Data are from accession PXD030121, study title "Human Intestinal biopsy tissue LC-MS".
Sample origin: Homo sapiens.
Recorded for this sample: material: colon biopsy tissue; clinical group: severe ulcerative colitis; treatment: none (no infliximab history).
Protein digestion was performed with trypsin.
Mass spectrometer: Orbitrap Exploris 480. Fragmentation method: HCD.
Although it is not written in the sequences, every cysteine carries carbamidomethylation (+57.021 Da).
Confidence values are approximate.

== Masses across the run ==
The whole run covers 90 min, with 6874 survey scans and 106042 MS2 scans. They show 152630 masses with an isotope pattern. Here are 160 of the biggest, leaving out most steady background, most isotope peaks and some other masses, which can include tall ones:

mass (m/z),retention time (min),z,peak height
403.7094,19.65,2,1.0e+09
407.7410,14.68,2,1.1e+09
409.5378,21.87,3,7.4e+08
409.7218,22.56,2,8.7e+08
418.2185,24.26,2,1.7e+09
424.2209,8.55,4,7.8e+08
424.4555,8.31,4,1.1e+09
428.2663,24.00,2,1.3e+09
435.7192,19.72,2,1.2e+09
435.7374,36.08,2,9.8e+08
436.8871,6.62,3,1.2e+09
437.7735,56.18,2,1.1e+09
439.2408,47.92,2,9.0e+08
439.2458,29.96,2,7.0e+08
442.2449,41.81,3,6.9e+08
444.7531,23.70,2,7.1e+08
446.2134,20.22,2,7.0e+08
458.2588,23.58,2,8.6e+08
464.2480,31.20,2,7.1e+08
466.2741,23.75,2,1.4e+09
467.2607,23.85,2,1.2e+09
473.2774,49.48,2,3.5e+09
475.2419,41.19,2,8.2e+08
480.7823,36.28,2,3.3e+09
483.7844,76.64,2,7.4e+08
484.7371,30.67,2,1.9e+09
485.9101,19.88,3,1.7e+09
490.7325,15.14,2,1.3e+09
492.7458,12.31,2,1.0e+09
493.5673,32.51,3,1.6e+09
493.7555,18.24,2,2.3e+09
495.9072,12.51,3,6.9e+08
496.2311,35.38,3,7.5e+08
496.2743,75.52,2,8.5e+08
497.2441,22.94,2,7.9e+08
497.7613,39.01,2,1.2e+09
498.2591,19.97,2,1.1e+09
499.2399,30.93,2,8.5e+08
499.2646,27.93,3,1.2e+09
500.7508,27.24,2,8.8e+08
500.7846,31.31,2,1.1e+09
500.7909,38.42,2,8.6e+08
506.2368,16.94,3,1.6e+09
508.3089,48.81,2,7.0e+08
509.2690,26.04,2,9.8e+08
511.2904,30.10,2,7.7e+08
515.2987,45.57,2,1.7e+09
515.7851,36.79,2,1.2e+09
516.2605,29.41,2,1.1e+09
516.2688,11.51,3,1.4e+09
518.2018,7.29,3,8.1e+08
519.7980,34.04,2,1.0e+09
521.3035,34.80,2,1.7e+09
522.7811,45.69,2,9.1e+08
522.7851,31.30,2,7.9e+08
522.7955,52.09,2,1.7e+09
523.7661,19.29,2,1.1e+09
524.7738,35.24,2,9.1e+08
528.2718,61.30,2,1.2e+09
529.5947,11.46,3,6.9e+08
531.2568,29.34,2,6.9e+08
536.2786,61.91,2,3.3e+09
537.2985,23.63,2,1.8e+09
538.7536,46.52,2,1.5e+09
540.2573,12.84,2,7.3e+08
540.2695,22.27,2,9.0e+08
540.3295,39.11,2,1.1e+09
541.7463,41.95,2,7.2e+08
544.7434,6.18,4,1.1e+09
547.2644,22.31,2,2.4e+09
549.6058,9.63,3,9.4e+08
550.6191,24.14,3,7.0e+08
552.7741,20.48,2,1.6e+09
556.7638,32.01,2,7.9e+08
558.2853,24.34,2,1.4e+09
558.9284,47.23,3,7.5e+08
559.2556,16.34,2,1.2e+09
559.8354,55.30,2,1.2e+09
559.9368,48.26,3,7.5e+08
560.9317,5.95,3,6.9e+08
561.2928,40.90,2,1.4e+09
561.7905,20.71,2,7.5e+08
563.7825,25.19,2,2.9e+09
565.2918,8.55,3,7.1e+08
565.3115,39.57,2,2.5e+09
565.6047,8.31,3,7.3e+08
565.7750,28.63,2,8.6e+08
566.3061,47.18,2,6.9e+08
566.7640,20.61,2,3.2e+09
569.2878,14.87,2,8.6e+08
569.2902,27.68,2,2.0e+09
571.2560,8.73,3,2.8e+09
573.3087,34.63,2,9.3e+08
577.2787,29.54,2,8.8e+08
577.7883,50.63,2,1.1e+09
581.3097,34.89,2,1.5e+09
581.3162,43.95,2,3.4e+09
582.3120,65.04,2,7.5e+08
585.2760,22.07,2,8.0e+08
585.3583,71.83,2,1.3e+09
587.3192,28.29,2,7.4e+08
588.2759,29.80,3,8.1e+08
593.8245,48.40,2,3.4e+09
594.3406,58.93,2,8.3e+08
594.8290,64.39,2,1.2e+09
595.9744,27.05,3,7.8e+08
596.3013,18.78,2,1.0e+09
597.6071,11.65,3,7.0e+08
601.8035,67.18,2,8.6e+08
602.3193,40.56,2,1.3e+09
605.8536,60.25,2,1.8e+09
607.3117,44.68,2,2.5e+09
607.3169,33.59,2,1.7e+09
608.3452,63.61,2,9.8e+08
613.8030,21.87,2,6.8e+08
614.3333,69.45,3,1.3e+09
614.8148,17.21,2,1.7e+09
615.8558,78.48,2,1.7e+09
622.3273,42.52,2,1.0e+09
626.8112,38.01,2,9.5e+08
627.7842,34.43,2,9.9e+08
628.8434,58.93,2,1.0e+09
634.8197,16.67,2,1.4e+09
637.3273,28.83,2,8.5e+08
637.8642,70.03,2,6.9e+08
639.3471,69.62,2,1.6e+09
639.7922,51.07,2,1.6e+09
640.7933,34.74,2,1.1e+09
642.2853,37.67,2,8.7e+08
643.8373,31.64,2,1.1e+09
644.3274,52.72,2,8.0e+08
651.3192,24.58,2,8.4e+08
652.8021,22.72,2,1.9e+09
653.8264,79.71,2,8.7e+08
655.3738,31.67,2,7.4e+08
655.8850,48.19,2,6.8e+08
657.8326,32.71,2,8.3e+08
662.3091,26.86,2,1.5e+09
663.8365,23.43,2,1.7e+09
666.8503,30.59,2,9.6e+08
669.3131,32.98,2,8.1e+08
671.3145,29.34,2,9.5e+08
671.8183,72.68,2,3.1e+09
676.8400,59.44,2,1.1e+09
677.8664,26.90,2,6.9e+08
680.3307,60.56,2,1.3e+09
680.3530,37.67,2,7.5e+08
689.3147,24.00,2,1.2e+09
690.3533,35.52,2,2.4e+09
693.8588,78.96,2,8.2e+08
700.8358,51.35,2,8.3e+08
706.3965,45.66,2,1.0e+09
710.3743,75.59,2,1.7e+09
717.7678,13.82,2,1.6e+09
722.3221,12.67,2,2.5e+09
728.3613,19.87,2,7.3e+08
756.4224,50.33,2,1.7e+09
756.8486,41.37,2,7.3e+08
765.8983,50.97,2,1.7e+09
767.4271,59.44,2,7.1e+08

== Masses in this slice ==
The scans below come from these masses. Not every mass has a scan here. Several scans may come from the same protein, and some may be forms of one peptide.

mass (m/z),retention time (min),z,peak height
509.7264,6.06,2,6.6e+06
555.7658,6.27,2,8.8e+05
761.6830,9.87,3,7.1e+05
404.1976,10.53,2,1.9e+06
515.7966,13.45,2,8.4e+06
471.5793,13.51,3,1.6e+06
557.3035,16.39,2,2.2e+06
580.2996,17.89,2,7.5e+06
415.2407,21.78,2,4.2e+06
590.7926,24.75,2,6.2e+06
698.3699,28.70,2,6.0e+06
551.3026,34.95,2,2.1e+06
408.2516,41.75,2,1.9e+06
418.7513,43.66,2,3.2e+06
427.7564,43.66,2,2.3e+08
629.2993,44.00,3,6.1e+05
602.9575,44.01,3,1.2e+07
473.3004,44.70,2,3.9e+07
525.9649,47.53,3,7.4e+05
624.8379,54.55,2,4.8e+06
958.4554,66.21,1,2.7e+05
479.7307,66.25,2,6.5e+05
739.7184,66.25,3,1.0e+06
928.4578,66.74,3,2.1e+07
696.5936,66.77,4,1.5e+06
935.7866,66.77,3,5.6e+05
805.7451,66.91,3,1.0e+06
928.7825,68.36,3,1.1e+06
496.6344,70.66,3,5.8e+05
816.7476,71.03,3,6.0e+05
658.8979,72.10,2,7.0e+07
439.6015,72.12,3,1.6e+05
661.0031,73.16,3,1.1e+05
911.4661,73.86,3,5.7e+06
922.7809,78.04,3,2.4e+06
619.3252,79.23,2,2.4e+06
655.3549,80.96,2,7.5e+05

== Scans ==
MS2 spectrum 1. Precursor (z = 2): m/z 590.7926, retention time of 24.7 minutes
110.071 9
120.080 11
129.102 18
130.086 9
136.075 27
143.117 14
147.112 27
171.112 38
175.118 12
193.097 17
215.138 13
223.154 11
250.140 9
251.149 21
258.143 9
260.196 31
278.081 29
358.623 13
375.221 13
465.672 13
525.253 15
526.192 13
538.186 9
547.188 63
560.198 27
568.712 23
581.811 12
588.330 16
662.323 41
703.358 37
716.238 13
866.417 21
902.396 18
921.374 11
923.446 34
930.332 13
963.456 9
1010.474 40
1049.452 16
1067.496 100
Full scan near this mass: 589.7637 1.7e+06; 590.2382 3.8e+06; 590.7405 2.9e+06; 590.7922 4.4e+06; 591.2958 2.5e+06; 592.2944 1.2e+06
Peak assignments: 147.112 is y1; 260.196 is y2; 375.221 is y3; 588.330 is y5; 703.358 is y6; 866.417 is y7; 923.446 is y8; 1010.474 is y9; 1067.496 is y10; 171.112 is b2; 258.143 is b3; 129.102 is y1-H2O; 130.086 is y1-NH3; 143.117 is a2; 136.075 is Imm-Y
Candidates:
#1 IGSGYDNVDIK - 99%

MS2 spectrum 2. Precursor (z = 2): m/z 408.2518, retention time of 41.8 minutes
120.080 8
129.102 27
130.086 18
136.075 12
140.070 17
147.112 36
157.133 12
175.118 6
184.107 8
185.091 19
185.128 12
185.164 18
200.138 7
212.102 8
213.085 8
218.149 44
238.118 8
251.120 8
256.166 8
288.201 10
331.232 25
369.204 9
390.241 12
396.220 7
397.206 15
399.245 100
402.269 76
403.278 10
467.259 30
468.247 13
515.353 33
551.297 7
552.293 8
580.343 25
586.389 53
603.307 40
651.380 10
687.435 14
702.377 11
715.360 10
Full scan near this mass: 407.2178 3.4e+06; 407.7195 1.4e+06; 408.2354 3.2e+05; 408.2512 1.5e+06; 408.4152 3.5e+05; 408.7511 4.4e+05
Peak assignments: 147.112 is y1; 218.149 is y2; 331.232 is y3; 402.269 is y4; 515.353 is y5; 586.389 is y6; 687.435 is y7; 129.102 is y1-H2O; 130.086 is y1-NH3; 200.138 is y2-H2O; 212.102 is b2-H2O; 213.085 is b2-NH3; 396.220 is b4-H2O; 397.206 is b4-NH3; 467.259 is b5-H2O; 468.247 is b5-NH3; 580.343 is b6-H2O; 651.380 is b7-H2O; 399.245 is prec-H2O^2; 157.133 is int. AL-CO; 185.128 is int. AL; 256.166 is int. ALA
Candidates:
#1 QTALALAK - 99%

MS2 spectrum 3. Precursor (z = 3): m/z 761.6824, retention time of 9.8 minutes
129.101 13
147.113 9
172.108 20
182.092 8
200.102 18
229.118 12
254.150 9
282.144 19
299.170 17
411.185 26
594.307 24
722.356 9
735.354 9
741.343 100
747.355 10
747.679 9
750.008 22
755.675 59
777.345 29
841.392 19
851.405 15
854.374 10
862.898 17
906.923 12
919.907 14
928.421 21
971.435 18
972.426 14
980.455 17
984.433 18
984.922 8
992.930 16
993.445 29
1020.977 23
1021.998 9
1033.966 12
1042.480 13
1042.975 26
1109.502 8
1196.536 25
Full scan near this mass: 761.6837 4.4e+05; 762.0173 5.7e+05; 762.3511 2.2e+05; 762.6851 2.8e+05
Peak assignments: 147.113 is y1; 594.307 is y6; 722.356 is y7; 851.405 is y8; 980.455 is y9; 1109.502 is y10; 1196.536 is y11; 777.345 is y14^2; 862.898 is y15^2; 928.421 is y16^2; 992.930 is y17^2; 1042.480 is y18^2; 200.102 is b2; 299.170 is b3; 129.101 is y1-H2O; 854.374 is y15-NH3^2; 919.907 is y16-NH3^2; 984.433 is y17-NH3^2; 1033.966 is y18-NH3^2; 182.092 is b2-H2O; 282.144 is b3-NH3; 411.185 is b4-NH3; 172.108 is a2; 755.675 is prec-H2O^3; 229.118 is int. VE; 1042.975 is y18^2 isotope
Candidates:
#1 QAVEMK(carb)NDKSEEEQSSSSVK - 85%
#2 QAVEMKNDK(carb)SEEEQSSSSVK - 5%
The site of the modification is ambiguous.

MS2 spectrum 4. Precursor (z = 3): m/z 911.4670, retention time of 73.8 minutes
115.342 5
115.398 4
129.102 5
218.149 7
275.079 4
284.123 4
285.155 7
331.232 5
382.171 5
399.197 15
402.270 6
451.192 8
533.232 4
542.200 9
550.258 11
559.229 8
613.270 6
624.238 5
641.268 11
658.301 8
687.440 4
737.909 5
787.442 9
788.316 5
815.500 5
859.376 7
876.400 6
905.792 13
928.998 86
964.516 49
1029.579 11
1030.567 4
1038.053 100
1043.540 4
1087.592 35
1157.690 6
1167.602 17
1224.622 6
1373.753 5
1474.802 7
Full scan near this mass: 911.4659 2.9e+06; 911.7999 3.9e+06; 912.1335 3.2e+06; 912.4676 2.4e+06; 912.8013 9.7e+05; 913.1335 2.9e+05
Relative to scan 2, the neutral mass is about 1916.89 Da heavier. The peaks in common include that scan's y2, y3, y4 and y7.
Peak assignments: 218.149 is y2; 331.232 is y3; 402.270 is y4; 687.440 is y7; 815.500 is y8; 1029.579 is y10; 1157.690 is y11; 1373.753 is y13; 1474.802 is y14; 737.909 is y14^2; 787.442 is y15^2; 928.998 is y18^2; 964.516 is y19^2; 1038.053 is y20^2; 1087.592 is y21^2; 1167.602 is y22^2; 1224.622 is y23^2; 285.155 is b3; 399.197 is b4; 559.229 is b5; 658.301 is b6; 876.400 is b8; 129.102 is y1-H2O; 382.171 is b4-NH3; 542.200 is b5-NH3; 641.268 is b6-NH3; 859.376 is b8-NH3; 905.792 is prec-NH3^3; 275.079 is int. NC; 284.123 is int. PAD
Candidates:
#1 LGNNCVFAPADVTSEKDVQTALALAK - 99%

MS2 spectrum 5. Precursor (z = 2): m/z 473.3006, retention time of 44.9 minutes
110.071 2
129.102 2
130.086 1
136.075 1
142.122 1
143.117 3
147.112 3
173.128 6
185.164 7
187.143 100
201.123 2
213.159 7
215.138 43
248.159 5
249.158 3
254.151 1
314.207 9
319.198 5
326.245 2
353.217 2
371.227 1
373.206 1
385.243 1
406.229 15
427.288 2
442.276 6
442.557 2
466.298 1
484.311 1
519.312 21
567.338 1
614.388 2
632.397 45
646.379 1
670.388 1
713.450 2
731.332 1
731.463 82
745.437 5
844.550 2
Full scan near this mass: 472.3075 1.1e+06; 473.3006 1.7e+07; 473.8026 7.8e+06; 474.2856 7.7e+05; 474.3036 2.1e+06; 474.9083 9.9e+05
Peak assignments: 147.112 is y1; 248.159 is y2; 319.198 is y3; 406.229 is y4; 519.312 is y5; 632.397 is y6; 731.463 is y7; 844.550 is y8; 215.138 is b2; 314.207 is b3; 427.288 is b4; 129.102 is y1-H2O; 130.086 is y1-NH3; 614.388 is y6-H2O; 713.450 is y7-H2O; 187.143 is a2; 173.128 is int. LS-CO; 185.164 is int. LV-CO; 201.123 is int. LS; 213.159 is int. LV; 326.245 is int. LVL; 373.206 is int. LSAT; 385.243 is int. LLSA
Candidates:
#1 TLVLLSATK - 99%

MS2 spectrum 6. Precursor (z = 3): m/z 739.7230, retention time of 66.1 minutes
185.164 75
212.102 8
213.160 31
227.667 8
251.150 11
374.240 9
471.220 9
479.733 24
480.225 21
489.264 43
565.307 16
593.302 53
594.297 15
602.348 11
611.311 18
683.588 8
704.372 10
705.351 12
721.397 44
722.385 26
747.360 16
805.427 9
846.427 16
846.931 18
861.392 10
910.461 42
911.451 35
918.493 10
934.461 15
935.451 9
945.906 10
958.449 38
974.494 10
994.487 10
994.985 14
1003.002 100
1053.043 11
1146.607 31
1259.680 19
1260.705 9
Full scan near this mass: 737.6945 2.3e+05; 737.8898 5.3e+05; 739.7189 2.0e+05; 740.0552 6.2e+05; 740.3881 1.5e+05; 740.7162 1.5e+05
Peak assignments: none made
Candidates: no peptide assigned

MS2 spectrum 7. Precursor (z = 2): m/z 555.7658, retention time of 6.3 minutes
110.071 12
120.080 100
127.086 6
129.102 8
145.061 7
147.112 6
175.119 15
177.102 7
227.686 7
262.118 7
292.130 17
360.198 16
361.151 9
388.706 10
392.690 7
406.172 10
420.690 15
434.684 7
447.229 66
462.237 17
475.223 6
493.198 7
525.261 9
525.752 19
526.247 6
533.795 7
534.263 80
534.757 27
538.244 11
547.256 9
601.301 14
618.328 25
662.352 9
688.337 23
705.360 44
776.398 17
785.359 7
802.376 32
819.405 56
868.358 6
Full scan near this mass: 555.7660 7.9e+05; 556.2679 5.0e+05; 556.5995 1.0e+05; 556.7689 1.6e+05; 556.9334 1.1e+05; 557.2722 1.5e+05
Peak assignments: 175.119 is y1; 360.198 is y3; 447.229 is y4; 618.328 is y5; 705.360 is y6; 819.405 is y7; 145.061 is b2; 292.130 is b3; 406.172 is b4; 493.198 is b5; 601.301 is y5-NH3; 688.337 is y6-NH3; 802.376 is y7-NH3; 475.223 is y8-NH3^2; 547.256 is prec-NH3^2; 262.118 is int. FN; 120.080 is Imm-F
Candidates:
#1 SGFNSK(carb)SGQR - 90%

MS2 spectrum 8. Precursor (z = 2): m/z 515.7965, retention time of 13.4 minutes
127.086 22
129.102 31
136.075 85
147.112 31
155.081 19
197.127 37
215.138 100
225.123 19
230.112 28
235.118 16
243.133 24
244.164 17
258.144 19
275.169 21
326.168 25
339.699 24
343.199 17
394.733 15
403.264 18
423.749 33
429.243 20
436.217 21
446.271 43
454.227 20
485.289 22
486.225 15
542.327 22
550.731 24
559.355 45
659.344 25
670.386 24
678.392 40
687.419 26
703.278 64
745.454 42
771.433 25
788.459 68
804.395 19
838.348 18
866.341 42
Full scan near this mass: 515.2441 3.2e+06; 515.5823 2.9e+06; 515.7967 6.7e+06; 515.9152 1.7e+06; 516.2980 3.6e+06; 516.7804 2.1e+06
Peak assignments: 147.112 is y1; 275.169 is y2; 446.271 is y3; 559.355 is y4; 687.419 is y5; 788.459 is y6; 394.733 is y6^2; 243.133 is b2; 129.102 is y1-H2O; 258.144 is y2-NH3; 429.243 is y3-NH3; 542.327 is y4-NH3; 670.386 is y5-NH3; 771.433 is y6-NH3; 225.123 is b2-H2O; 326.168 is b3-H2O; 454.227 is b4-H2O; 215.138 is a2; 230.112 is int. TQ; 343.199 is int. LTQ
Candidates:
#1 ELTQIK(carb)QK - 90%

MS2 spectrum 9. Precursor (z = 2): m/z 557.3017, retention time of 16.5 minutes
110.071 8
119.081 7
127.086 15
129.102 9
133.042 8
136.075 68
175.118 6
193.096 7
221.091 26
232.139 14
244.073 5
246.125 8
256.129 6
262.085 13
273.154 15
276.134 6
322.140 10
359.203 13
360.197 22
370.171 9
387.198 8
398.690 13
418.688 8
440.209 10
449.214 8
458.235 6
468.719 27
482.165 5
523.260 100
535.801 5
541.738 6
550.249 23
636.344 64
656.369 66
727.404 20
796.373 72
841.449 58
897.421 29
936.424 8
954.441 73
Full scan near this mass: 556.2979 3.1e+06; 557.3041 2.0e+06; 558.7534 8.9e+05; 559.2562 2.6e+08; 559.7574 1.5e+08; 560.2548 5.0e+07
Peak assignments: 175.118 is y1; 359.203 is y3; 656.369 is y6; 727.404 is y7; 841.449 is y8; 273.154 is b2; 387.198 is b3; 458.235 is b4; 256.129 is b2-NH3; 370.171 is b3-NH3
Candidates:
#1 TK(carb)NAPSLPSR - 80%
#2 (carb)-TKNAPSLPSR - 10%
The site of the modification is ambiguous.

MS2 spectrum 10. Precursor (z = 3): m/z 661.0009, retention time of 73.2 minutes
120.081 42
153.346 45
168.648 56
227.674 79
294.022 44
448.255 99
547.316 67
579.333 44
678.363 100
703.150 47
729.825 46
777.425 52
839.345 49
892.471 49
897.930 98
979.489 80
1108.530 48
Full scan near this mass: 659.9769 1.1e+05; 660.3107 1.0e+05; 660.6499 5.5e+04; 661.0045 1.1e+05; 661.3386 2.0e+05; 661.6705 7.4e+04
Peak assignments: 448.255 is y4; 547.316 is y5; 678.363 is y6; 777.425 is y7; 892.471 is y8; 979.489 is y9; 1108.530 is y10; 120.081 is Imm-F
Candidates:
#1 STASLLATQESDVMVGPFK - 90%

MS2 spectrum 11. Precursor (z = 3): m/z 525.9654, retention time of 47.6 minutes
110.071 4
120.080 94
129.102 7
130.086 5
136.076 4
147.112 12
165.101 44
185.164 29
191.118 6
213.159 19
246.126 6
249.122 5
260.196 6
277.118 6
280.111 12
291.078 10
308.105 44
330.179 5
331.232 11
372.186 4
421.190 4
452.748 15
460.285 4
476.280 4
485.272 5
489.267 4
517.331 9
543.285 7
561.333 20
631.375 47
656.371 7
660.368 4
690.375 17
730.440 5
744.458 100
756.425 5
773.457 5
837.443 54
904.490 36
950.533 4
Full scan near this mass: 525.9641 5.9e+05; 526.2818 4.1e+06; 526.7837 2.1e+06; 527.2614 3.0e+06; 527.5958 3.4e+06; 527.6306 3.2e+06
Peak assignments: 147.112 is y1; 489.267 is y4; 660.368 is y5; 773.457 is y6; 543.285 is b6; 656.371 is b7; 129.102 is y1-H2O; 130.086 is y1-NH3; 756.425 is y6-NH3; 120.080 is Imm-F
Candidates:
#1 KSGVGNIFIK(carb)NLDK - 35%
#2 other - 65%

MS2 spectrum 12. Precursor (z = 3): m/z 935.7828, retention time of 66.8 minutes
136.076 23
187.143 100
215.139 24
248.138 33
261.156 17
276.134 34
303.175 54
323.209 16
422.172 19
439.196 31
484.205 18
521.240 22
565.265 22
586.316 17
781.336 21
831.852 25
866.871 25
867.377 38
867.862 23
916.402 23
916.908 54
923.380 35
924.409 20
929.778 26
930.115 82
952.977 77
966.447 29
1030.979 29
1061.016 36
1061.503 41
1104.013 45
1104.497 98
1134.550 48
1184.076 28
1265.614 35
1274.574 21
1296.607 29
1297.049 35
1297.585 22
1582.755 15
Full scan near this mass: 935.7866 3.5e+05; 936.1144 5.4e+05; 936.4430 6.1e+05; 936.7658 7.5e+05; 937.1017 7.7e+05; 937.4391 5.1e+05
Peak assignments: 261.156 is y2; 1582.755 is y14; 952.977 is y17^2; 1061.016 is y19^2; 1134.550 is y20^2; 1184.076 is y21^2; 1265.614 is y22^2; 276.134 is b2; 439.196 is b3; 422.172 is b3-NH3; 521.240 is b4-NH3; 248.138 is a2; 929.778 is prec-H2O^3; 930.115 is prec-NH3^3; 323.209 is int. PPK; 136.076 is Imm-Y
Candidates:
#1 QFYVFSEPPKPSITSNNFNPVENK, carrying a sodium ion in place of a proton (+21.982 Da) at an undetermined site - 40%
#2 other - 60%

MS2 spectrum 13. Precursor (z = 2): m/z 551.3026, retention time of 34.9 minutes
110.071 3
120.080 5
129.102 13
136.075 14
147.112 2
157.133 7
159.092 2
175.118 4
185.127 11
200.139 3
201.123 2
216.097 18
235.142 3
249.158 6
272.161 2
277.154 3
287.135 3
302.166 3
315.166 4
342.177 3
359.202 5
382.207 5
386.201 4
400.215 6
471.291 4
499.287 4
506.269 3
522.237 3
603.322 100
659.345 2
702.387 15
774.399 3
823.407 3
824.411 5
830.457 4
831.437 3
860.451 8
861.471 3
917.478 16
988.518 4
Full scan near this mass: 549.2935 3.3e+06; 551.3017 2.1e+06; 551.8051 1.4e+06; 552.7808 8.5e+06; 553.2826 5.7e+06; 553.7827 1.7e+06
Peak assignments: 175.118 is y1; 359.202 is y3; 506.269 is y4; 603.322 is y5; 302.166 is y5^2; 702.387 is y6; 830.457 is y7; 917.478 is y8; 988.518 is y9; 185.127 is b2; 272.161 is b3; 400.215 is b4; 499.287 is b5; 342.177 is y3-NH3; 382.207 is b4-H2O; 157.133 is a2; 471.291 is a5; 216.097 is int. SQ; 287.135 is int. ASQ; 315.166 is int. SQV; 386.201 is int. ASQV; 120.080 is Imm-F
Candidates:
#1 LASQVPFPSR - 99%

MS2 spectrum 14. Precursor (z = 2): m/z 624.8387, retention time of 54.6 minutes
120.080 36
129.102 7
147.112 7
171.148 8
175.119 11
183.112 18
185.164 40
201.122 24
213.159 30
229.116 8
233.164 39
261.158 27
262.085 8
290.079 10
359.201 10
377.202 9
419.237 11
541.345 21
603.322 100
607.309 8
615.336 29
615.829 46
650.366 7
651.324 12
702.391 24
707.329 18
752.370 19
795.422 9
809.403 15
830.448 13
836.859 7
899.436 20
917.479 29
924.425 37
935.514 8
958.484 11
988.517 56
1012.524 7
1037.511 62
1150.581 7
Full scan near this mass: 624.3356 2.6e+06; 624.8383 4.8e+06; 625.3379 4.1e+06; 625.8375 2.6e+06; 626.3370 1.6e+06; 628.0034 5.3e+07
Relative to scan 13, this peptide measures about 147.07 Da heavier. Shared peaks include that scan's y1, y3, y5, y6, y7, y8 and y9.
Peak assignments: 175.119 is y1; 359.201 is y3; 603.322 is y5; 702.391 is y6; 830.448 is y7; 917.479 is y8; 988.517 is y9; 261.158 is b2; 233.164 is a2; 615.829 is prec-H2O^2; 120.080 is Imm-F
Candidates:
#1 FLASQVPFPSR - 99%

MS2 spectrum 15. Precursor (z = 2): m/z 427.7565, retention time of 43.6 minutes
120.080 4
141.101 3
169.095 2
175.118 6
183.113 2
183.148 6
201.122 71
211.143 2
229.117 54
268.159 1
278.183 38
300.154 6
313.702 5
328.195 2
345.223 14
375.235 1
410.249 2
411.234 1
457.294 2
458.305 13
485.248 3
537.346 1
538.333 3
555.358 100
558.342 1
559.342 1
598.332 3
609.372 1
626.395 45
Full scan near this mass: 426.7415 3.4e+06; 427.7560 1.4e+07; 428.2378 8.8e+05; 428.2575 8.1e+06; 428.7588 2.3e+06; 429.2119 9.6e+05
Peak assignments: 175.118 is y1; 345.223 is y3; 458.305 is y4; 555.358 is y5; 278.183 is y5^2; 626.395 is y6; 313.702 is y6^2; 229.117 is b2; 300.154 is b3; 328.195 is y3-NH3; 538.333 is y5-NH3; 609.372 is y6-NH3; 201.122 is a2; 141.101 is int. AP-CO; 169.095 is int. AP; 183.148 is int. PI-CO; 211.143 is int. PI
Candidates:
#1 DLAPIGIR - 99%

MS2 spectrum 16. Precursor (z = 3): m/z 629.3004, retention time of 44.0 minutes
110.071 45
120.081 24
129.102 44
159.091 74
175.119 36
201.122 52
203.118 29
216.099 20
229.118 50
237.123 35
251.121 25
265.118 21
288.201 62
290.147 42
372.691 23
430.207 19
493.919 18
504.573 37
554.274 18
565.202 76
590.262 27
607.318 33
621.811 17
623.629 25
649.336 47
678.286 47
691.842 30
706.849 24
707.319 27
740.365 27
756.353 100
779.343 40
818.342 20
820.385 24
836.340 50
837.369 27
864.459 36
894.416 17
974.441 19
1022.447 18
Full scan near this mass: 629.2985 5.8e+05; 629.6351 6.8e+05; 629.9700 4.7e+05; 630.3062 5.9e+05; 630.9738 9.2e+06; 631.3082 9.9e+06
Peak assignments: 175.119 is y1; 290.147 is y2; 565.202 is y4; 678.286 is y5; 779.343 is y6; 836.340 is y7; 1022.447 is y8; 229.118 is b2; 864.459 is b8; 554.274 is b10^2; 818.342 is y7-H2O; 820.385 is y14-H2O^2; 201.122 is a2; 623.629 is prec-NH3^3; 110.071 is Imm-H; 159.091 is Imm-W
Candidates:
#1 VEILHSGQWGTICDDR - 99%

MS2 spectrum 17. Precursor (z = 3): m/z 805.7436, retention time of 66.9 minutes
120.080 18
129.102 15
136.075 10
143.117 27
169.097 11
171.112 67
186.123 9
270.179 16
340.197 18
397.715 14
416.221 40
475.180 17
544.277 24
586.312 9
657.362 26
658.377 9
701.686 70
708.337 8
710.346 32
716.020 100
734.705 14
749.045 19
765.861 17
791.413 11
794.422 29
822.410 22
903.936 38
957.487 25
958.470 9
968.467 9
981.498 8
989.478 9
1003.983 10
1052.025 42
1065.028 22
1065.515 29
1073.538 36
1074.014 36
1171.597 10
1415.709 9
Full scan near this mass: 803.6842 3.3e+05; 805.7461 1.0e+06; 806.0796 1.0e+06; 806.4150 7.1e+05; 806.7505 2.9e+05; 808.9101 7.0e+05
Peak assignments: 416.221 is y4; 544.277 is y5; 657.362 is y6; 794.422 is y7; 397.715 is y7^2; 957.487 is y8; 586.312 is y10^2; 1415.709 is y12; 708.337 is y12^2; 765.861 is y13^2; 822.410 is y14^2; 903.936 is y15^2; 989.478 is y16^2; 1073.538 is y18^2; 716.020 is y18^3; 749.045 is y19^3; 171.112 is b2; 270.179 is b3; 1065.028 is y18-NH3^2; 143.117 is a2; 169.097 is int. PA; 340.197 is int. PAK(carb); 136.075 is Imm-Y
Candidates:
#1 AVVPAK(carb)YLDEDTIYHLQPSGR - 90%

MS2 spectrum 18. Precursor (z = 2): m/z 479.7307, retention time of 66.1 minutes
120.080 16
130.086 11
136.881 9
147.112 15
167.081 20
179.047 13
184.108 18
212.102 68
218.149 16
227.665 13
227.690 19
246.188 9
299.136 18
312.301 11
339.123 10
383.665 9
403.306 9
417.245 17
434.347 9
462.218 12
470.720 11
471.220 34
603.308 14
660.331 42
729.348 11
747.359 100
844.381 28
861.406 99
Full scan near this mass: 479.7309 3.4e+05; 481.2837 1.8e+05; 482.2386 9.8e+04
Peak assignments: 147.112 is y1; 218.149 is y2; 417.245 is y4; 603.308 is y6; 660.331 is y7; 747.359 is y8; 861.406 is y9; 212.102 is b2; 299.136 is b3; 130.086 is y1-NH3; 729.348 is y8-H2O; 844.381 is y9-NH3; 184.108 is a2; 470.720 is prec-H2O^2; 471.220 is prec-NH3^2
Candidates:
#1 PNSGGEAQAK - 99%

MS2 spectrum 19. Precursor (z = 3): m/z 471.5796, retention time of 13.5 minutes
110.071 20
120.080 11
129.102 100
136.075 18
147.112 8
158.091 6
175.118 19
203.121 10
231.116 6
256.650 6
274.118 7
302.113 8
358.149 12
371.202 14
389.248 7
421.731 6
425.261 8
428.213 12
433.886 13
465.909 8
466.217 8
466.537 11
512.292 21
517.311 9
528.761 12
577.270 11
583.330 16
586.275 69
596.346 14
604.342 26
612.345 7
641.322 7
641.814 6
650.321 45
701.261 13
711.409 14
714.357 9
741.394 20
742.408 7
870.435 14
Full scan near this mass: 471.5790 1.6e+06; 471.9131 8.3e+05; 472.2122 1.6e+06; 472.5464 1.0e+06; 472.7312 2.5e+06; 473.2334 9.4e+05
Peak assignments: 175.118 is y1; 389.248 is y3; 517.311 is y4; 604.342 is y5; 741.394 is y6; 371.202 is y6^2; 870.435 is y7; 528.761 is y8^2; 586.275 is y9^2; 650.321 is y10^2; 433.886 is y10^3; 158.091 is y1-NH3; 577.270 is y9-H2O^2; 641.322 is y10-H2O^2; 641.814 is y10-NH3^2; 465.909 is prec-NH3^3; 274.118 is int. DW-CO; 302.113 is int. DW; 110.071 is Imm-H
Candidates:
#1 LKDWEHSQTLR - 99%

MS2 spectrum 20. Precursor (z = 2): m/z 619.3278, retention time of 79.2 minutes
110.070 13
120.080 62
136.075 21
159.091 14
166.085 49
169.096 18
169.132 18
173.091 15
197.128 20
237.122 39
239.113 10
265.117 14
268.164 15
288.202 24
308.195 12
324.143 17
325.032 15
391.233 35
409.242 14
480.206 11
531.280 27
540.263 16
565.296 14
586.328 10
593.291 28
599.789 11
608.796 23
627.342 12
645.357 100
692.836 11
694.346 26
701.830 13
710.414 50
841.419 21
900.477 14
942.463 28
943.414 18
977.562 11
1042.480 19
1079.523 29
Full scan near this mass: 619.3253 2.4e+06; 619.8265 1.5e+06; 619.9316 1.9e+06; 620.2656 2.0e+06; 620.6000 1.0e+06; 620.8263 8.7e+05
Peak assignments: 166.085 is y1; 237.122 is y2; 645.357 is y6; 265.117 is b2; 480.206 is b4; 593.291 is b5; 900.477 is b8; 627.342 is y6-H2O; 565.296 is a5; 308.195 is int. LPP; 409.242 is int. PPLT; 120.080 is Imm-F; 136.075 is Imm-Y
Candidates:
#1 YTSQLPPLTAF - 99%

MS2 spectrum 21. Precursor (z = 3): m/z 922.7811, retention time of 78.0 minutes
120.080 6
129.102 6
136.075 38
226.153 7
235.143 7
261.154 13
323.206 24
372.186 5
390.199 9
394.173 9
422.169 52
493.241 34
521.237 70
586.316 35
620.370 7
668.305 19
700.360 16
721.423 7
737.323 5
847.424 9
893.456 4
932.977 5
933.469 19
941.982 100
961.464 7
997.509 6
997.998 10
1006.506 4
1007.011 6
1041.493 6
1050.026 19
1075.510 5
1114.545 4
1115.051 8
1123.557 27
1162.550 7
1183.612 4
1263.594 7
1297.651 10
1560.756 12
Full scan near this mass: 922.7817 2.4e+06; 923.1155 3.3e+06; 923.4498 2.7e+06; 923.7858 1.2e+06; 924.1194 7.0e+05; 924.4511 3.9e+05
Peak assignments: 261.154 is y2; 390.199 is y3; 586.316 is y5; 700.360 is y6; 847.424 is y7; 961.464 is y8; 1075.510 is y9; 1162.550 is y10; 1263.594 is y11; 1560.756 is y14; 893.456 is y16^2; 941.982 is y17^2; 1006.506 is y18^2; 1050.026 is y19^2; 1123.557 is y20^2; 422.169 is b3; 521.237 is b4; 668.305 is b5; 129.102 is y1-H2O; 372.186 is y3-H2O; 932.977 is y17-H2O^2; 933.469 is y17-NH3^2; 997.509 is y18-H2O^2; 997.998 is y18-NH3^2; 1041.493 is y19-NH3^2; 1114.545 is y20-H2O^2; 1115.051 is y20-NH3^2; 737.323 is b6-H2O; 394.173 is a3; 493.241 is a4; 226.153 is int. PK; 323.206 is int. PPK; 620.370 is int. PPKPSI; 120.080 is Imm-F; 136.075 is Imm-Y; 1007.011 is y18^2 isotope
Candidates:
#1 (pyro)-QFYVFSEPPKPSITSNNFNPVENK - 99%

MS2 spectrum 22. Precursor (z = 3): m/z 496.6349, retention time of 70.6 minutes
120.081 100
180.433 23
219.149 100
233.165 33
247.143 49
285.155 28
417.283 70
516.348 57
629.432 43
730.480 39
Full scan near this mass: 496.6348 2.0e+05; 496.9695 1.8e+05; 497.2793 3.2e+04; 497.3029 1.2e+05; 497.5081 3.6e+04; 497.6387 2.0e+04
Peak assignments: 417.283 is y3; 516.348 is y4; 629.432 is y5; 730.480 is y6; 247.143 is b2; 219.149 is a2; 285.155 is int. IGN; 120.081 is Imm-F
Candidates:
#1 VFIGNLNTLVVK(carb)K - 30%
#2 VFIGNLNTLVVKK(carb) - 5%
#3 other - 65%
The site of the modification is ambiguous.

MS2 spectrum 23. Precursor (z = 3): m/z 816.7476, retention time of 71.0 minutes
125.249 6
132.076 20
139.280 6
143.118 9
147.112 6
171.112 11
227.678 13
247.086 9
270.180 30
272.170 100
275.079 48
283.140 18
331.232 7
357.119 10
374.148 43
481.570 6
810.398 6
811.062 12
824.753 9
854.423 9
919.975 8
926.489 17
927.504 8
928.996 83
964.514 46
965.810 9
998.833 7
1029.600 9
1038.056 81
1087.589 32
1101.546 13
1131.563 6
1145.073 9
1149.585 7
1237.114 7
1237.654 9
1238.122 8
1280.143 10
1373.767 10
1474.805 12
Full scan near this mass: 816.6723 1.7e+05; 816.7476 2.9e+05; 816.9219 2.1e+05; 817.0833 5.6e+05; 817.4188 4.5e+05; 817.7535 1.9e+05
Against scan 4, the neutral mass is about 284.16 Da lighter. Shared peaks include that scan's y3, y10, y13, y14, y18^2, y19^2, y20^2 and y21^2. Moved by the same mass: scan 4's b6 to 374.148 (b3 here).
Peak assignments: 147.112 is y1; 331.232 is y3; 1029.600 is y10; 1373.767 is y13; 1474.805 is y14; 928.996 is y18^2; 964.514 is y19^2; 1038.056 is y20^2; 1087.589 is y21^2; 275.079 is b2; 374.148 is b3; 357.119 is b3-NH3; 247.086 is a2; 811.062 is prec-NH3^3
Candidates:
#1 NCVFAPADVTSEKDVQTALALAK - 90%

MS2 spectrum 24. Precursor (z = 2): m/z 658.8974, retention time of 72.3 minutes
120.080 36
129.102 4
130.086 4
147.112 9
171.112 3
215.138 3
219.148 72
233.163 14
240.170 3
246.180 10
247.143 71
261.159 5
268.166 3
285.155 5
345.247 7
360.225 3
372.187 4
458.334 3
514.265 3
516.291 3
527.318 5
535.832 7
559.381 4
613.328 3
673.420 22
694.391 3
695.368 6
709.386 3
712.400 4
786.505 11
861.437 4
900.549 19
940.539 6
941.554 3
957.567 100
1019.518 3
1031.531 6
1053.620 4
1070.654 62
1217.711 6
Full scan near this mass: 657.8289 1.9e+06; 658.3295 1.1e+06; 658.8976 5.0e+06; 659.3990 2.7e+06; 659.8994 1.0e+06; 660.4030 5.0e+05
Peak assignments: 147.112 is y1; 246.180 is y2; 345.247 is y3; 458.334 is y4; 559.381 is y5; 673.420 is y6; 786.505 is y7; 900.549 is y8; 957.567 is y9; 1070.654 is y10; 535.832 is y10^2; 1217.711 is y11; 247.143 is b2; 360.225 is b3; 129.102 is y1-H2O; 130.086 is y1-NH3; 940.539 is y9-NH3; 527.318 is y10-NH3^2; 514.265 is b5-NH3; 1053.620 is b10-H2O; 219.148 is a2; 171.112 is int. IG; 215.138 is int. TL; 233.163 is int. FI-CO; 261.159 is int. FI; 285.155 is int. IGN; 120.080 is Imm-F
Candidates:
#1 VFIGNLNTLVVK - 99%

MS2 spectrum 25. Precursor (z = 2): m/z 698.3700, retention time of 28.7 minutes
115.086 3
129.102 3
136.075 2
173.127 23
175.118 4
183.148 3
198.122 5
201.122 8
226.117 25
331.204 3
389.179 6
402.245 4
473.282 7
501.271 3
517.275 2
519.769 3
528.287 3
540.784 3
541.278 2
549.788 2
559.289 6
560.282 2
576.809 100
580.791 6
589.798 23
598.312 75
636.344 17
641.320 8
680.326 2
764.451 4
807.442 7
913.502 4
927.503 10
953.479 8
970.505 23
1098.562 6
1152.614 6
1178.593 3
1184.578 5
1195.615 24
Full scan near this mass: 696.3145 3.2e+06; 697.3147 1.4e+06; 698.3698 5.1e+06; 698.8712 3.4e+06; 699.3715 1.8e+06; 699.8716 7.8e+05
Peak assignments: 175.118 is y1; 331.204 is y3; 402.245 is y4; 473.282 is y5; 636.344 is y6; 807.442 is y7; 970.505 is y8; 1098.562 is y9; 549.788 is y9^2; 1195.615 is y10; 598.312 is y10^2; 201.122 is b2; 953.479 is y8-NH3; 541.278 is y9-NH3^2; 1178.593 is y10-NH3; 589.798 is y10-NH3^2; 173.127 is a2; 198.122 is int. PQ-CO; 226.117 is int. PQ; 389.179 is int. PQY; 560.282 is int. PQYK(carb); 136.075 is Imm-Y
Candidates:
#1 TVPQYK(carb)YAAGVR - 90%

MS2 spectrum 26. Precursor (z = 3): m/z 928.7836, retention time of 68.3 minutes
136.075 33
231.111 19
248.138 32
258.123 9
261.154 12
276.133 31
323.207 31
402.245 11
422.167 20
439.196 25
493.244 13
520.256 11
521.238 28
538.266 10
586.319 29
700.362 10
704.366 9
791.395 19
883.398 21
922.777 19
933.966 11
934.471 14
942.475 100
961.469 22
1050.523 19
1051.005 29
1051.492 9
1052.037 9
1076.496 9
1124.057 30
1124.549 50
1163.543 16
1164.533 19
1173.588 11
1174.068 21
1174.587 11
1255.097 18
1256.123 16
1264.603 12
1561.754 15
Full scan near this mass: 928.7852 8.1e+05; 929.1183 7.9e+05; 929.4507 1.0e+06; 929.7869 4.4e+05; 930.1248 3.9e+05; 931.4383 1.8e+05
Relative to scan 21, this peptide measures about 18.01 Da heavier. Recurring here: that scan's y2, y5, y6 and y8.
Peak assignments: 261.154 is y2; 586.319 is y5; 700.362 is y6; 961.469 is y8; 1076.496 is y9; 1163.543 is y10; 1264.603 is y11; 1561.754 is y14; 942.475 is y17^2; 1050.523 is y19^2; 1124.057 is y20^2; 1173.588 is y21^2; 1255.097 is y22^2; 276.133 is b2; 439.196 is b3; 538.266 is b4; 933.966 is y17-NH3^2; 258.123 is b2-H2O; 422.167 is b3-NH3; 520.256 is b4-H2O; 521.238 is b4-NH3; 883.398 is b7-H2O; 248.138 is a2; 922.777 is prec-H2O^3; 323.207 is int. PPK; 136.075 is Imm-Y; 934.471 is y17-NH3^2 isotope; 1124.549 is y20^2 isotope
Candidates:
#1 QFYVFSEPPKPSITSN(deam)NFNPVENK - 95%
#2 QFYVFSEPPKPSITSNN(deam)FNPVENK - 5%
The site of the modification is ambiguous.

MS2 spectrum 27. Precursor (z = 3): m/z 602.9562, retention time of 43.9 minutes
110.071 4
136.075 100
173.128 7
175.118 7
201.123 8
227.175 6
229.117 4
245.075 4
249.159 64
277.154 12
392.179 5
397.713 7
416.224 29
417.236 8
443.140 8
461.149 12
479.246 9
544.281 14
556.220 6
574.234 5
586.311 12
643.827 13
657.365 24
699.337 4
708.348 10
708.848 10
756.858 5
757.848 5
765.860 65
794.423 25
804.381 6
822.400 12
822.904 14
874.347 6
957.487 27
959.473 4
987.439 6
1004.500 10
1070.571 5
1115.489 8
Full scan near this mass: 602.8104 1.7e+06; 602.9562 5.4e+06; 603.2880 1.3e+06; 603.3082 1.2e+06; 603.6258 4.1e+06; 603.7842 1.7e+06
Against scan 17, this peptide measures about 608.36 Da lighter. The peaks in common include scan 17's y6, y7, y7^2, y8, y10^2, y12^2, y13^2 and y14^2.
Peak assignments: 175.118 is y1; 416.224 is y4; 544.281 is y5; 657.365 is y6; 794.423 is y7; 397.713 is y7^2; 957.487 is y8; 479.246 is y8^2; 1070.571 is y9; 586.311 is y10^2; 643.827 is y11^2; 708.348 is y12^2; 765.860 is y13^2; 822.400 is y14^2; 277.154 is b2; 392.179 is b3; 699.337 is y12-H2O^2; 756.858 is y13-H2O^2; 249.159 is a2; 201.123 is int. LD-CO; 229.117 is int. LD; 245.075 is int. DE; 461.149 is int. DEDT; 110.071 is Imm-H; 136.075 is Imm-Y; 708.848 is y12^2 isotope; 822.904 is y14^2 isotope
Candidates:
#1 YLDEDTIYHLQPSGR - 99%

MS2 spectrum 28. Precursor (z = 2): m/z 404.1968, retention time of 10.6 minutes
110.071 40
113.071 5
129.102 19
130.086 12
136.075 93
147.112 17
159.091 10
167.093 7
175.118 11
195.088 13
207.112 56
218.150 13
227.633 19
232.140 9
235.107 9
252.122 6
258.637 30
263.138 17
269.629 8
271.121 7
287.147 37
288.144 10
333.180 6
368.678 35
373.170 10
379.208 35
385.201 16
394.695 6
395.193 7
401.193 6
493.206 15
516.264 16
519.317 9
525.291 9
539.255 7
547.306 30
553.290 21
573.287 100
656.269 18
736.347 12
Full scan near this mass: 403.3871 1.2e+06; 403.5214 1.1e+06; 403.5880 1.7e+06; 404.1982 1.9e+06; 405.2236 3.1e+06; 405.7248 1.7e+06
Peak assignments: 175.118 is y1; 232.140 is y2; 379.208 is y3; 516.264 is y4; 258.637 is y4^2; 573.287 is y5; 287.147 is y5^2; 736.347 is y6; 368.678 is y6^2; 235.107 is b2; 207.112 is a2; 395.193 is prec-H2O^2; 167.093 is int. GH-CO; 195.088 is int. GH; 110.071 is Imm-H; 136.075 is Imm-Y
Candidates:
#1 AYGHFGR - 99%

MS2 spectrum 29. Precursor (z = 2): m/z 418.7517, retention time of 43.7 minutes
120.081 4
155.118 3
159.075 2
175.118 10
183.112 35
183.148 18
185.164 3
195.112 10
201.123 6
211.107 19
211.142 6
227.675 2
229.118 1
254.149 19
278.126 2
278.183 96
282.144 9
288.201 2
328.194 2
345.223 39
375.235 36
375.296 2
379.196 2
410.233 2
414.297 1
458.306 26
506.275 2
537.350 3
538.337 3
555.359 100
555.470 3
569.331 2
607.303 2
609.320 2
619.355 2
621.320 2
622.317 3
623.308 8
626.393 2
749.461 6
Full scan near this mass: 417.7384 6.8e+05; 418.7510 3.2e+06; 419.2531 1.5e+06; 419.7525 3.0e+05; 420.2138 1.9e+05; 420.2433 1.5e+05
Compared with scan 15, this peptide measures about 18.01 Da lighter. Recurring here: scan 15's y1, y3, y4, y5, y5^2 and y6. Moved by the same mass: that scan's b2 to 211.107, b3 to 282.144.
Peak assignments: 175.118 is y1; 288.201 is y2; 345.223 is y3; 458.306 is y4; 555.359 is y5; 278.183 is y5^2; 626.393 is y6; 211.107 is b2; 282.144 is b3; 379.196 is b4; 328.194 is y3-NH3; 538.337 is y5-NH3; 183.112 is a2; 254.149 is a3; 183.148 is int. PI-CO; 211.142 is int. PI
Candidates:
#1 D(-h2o)LAPIGIR - 90%

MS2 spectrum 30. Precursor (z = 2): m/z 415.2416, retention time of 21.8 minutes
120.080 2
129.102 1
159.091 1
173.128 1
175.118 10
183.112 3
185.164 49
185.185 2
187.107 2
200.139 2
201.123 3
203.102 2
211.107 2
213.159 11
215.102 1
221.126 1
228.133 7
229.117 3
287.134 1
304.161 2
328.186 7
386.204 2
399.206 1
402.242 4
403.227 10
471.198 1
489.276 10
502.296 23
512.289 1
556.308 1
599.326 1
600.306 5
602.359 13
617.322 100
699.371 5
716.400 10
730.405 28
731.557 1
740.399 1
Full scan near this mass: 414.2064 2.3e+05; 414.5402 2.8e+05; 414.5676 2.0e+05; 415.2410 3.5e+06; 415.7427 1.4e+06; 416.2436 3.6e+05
Peak assignments: 175.118 is y1; 304.161 is y2; 403.227 is y3; 502.296 is y4; 617.322 is y5; 730.405 is y6; 213.159 is b2; 328.186 is b3; 287.134 is y2-NH3; 386.204 is y3-NH3; 185.164 is a2; 187.107 is int. DV-CO; 201.123 is int. LD-CO; 215.102 is int. DV; 229.117 is int. LD
Candidates:
#1 VLDVVER - 99%

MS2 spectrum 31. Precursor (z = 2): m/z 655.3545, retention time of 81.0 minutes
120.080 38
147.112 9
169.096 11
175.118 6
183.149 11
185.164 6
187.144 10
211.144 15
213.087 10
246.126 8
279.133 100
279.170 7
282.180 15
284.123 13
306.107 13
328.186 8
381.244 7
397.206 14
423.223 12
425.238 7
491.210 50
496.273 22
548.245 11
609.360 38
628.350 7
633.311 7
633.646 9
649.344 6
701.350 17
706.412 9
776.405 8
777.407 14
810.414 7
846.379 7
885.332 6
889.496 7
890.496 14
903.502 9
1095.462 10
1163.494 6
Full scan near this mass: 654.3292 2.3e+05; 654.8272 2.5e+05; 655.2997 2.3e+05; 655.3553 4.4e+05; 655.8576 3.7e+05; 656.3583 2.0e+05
Peak assignments: 279.133 is y2; 491.210 is y4; 701.350 is y6; 328.186 is b3; 425.238 is b4; 496.273 is b5; 609.360 is b6; 706.412 is b7; 185.164 is a2; 169.096 is int. PA; 183.149 is int. IP-CO; 211.144 is int. IP; 213.087 is int. DP; 282.180 is int. PAI; 284.123 is int. DPA; 397.206 is int. LDPA; 423.223 is int. PIPD
Candidates:
#1 VLDPAIPIPDPY - 99%

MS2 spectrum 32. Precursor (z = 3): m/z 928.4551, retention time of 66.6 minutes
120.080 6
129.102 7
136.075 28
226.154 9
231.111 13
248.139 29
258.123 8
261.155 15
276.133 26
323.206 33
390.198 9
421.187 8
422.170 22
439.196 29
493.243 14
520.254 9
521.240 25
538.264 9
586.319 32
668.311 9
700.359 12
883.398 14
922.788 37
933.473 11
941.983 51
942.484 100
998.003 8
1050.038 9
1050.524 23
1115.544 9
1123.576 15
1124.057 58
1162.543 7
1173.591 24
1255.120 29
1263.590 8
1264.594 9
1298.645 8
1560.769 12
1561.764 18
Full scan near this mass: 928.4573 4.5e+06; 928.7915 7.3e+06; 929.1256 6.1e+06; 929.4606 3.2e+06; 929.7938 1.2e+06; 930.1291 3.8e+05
Against scan 26, the neutral mass is about 0.99 Da lighter. Shared peaks include scan 26's b2, b3, b4, y2, y5 and y6. Moved by the same mass, divided by the ion's charge: scan 26's y10 to 1162.543, y11 to 1263.590, y14 to 1560.769, y17^2 to 941.983.
Peak assignments: 261.155 is y2; 390.198 is y3; 586.319 is y5; 700.359 is y6; 1162.543 is y10; 1263.590 is y11; 1560.769 is y14; 941.983 is y17^2; 276.133 is b2; 439.196 is b3; 538.264 is b4; 129.102 is y1-H2O; 933.473 is y17-NH3^2; 258.123 is b2-H2O; 421.187 is b3-H2O; 422.170 is b3-NH3; 520.254 is b4-H2O; 521.240 is b4-NH3; 668.311 is b5-NH3; 883.398 is b7-H2O; 248.139 is a2; 922.788 is prec-NH3^3; 226.154 is int. PK; 323.206 is int. PPK; 120.080 is Imm-F; 136.075 is Imm-Y; 942.484 is y17^2 isotope; 1264.594 is y11 isotope; 1561.764 is y14 isotope
Candidates:
#1 QFYVFSEPPKPSITSNNFNPVENK - 99%

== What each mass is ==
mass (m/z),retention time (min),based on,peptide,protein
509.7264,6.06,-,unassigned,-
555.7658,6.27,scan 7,SGFNSK(carb)SGQR,HNRNPC
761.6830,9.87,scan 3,QAVEMK(carb)NDKSEEEQSSSSVK (site uncertain),HNRNPC
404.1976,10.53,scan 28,AYGHFGR,MAT2A
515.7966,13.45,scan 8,ELTQIK(carb)QK,HNRNPC (or a close relative)
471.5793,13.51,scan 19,LKDWEHSQTLR,MSR1
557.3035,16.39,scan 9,TK(carb)NAPSLPSR (site uncertain),PALM2AKAP2
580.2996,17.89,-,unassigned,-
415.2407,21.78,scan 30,VLDVVER,LAMB2 (or a close relative)
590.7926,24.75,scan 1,IGSGYDNVDIK,CTBP2
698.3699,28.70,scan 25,TVPQYK(carb)YAAGVR,PABPC1
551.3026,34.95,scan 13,LASQVPFPSR,HSD17B10
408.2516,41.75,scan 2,QTALALAK,HSD17B10
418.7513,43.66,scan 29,D(-h2o)LAPIGIR,HSD17B10
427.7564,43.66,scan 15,DLAPIGIR,HSD17B10
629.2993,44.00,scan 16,VEILHSGQWGTICDDR,MSR1
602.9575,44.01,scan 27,YLDEDTIYHLQPSGR,MAT2A
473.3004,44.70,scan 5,TLVLLSATK,CEACAM7
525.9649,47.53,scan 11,KSGVGNIFIK(carb)NLDK (only a guess),"PABPC1 (or a close relative), if the peptide is right"
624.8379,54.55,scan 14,FLASQVPFPSR,HSD17B10
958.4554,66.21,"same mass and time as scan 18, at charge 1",PNSGGEAQAK,HSD17B10
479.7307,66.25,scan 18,PNSGGEAQAK,HSD17B10
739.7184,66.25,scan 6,unassigned,-
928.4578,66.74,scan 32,QFYVFSEPPKPSITSNNFNPVENK,CEACAM7
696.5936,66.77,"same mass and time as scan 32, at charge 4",QFYVFSEPPKPSITSNNFNPVENK,CEACAM7
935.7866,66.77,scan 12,QFYVFSEPPKPSITSNNFNPVENK with a sodium ion in place of a proton (+21.982 Da); the site is not settled (only a guess),"CEACAM7, if the peptide is right"
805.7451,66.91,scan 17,AVVPAK(carb)YLDEDTIYHLQPSGR,MAT2A
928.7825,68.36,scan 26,QFYVFSEPPKPSITSN(deam)NFNPVENK (site uncertain),CEACAM7
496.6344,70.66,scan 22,VFIGNLNTLVVK(carb)K (only a guess),"HNRNPC (or a close relative), if the peptide is right"
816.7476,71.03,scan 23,NCVFAPADVTSEKDVQTALALAK,HSD17B10
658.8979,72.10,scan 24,VFIGNLNTLVVK,HNRNPC (or a close relative)
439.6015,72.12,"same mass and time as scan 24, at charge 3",VFIGNLNTLVVK,HNRNPC (or a close relative)
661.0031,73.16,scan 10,STASLLATQESDVMVGPFK,PALM2AKAP2
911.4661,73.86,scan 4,LGNNCVFAPADVTSEKDVQTALALAK,HSD17B10
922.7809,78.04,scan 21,(pyro)-QFYVFSEPPKPSITSNNFNPVENK,CEACAM7
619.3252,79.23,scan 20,YTSQLPPLTAF,MMAB
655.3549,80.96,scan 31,VLDPAIPIPDPY,LAMB2

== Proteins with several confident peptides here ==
- Scans 2, 4, 13, 14, 15, 18, 23 and 29: 7 peptides of 3-hydroxyacyl-CoA dehydrogenase type-2 (HSD17B10, Q99714). These scans cover residues 43-52, 54-79, 185-192 and 216-226 of its 261 residues.
- Scans 3, 7, 8 and 24: 4 peptides of Heterogeneous nuclear ribonucleoproteins C1/C2 (HNRNPC, P07910). These scans cover residues 18-29, 171-180, 199-206 and 224-243 of its 306 residues. 2 of the peptides could also come from a close relative. Scan 22 may belong here too.
- Scans 5, 21, 26 and 32: 2 peptides of Cell adhesion molecule CEACAM7 (CEACAM7, Q14002). These scans cover residues 138-161 and 200-208 of its 265 residues. Scan 12 may belong here too.
- Scans 9 and 10: 2 peptides of PALM2-AKAP2 fusion protein (PALM2AKAP2, Q9Y2D5). These scans cover residues 923-941 and 982-991 of its 1103 residues.
- Scans 16 and 19: 2 peptides of Macrophage scavenger receptor types I and II (MSR1, P21757). These scans cover residues 256-266 and 363-378 of its 451 residues.
- Scans 17, 27 and 28: 3 peptides of S-adenosylmethionine synthase isoform type-2 (MAT2A, P31153). These scans cover residues 229-249 and 376-382 of its 395 residues.
- Scans 30 and 31: 2 peptides of Laminin subunit beta-2 (LAMB2, P55268). These scans cover residues 221-232 and 578-584 of its 1798 residues. 1 of the peptides could also come from a close relative.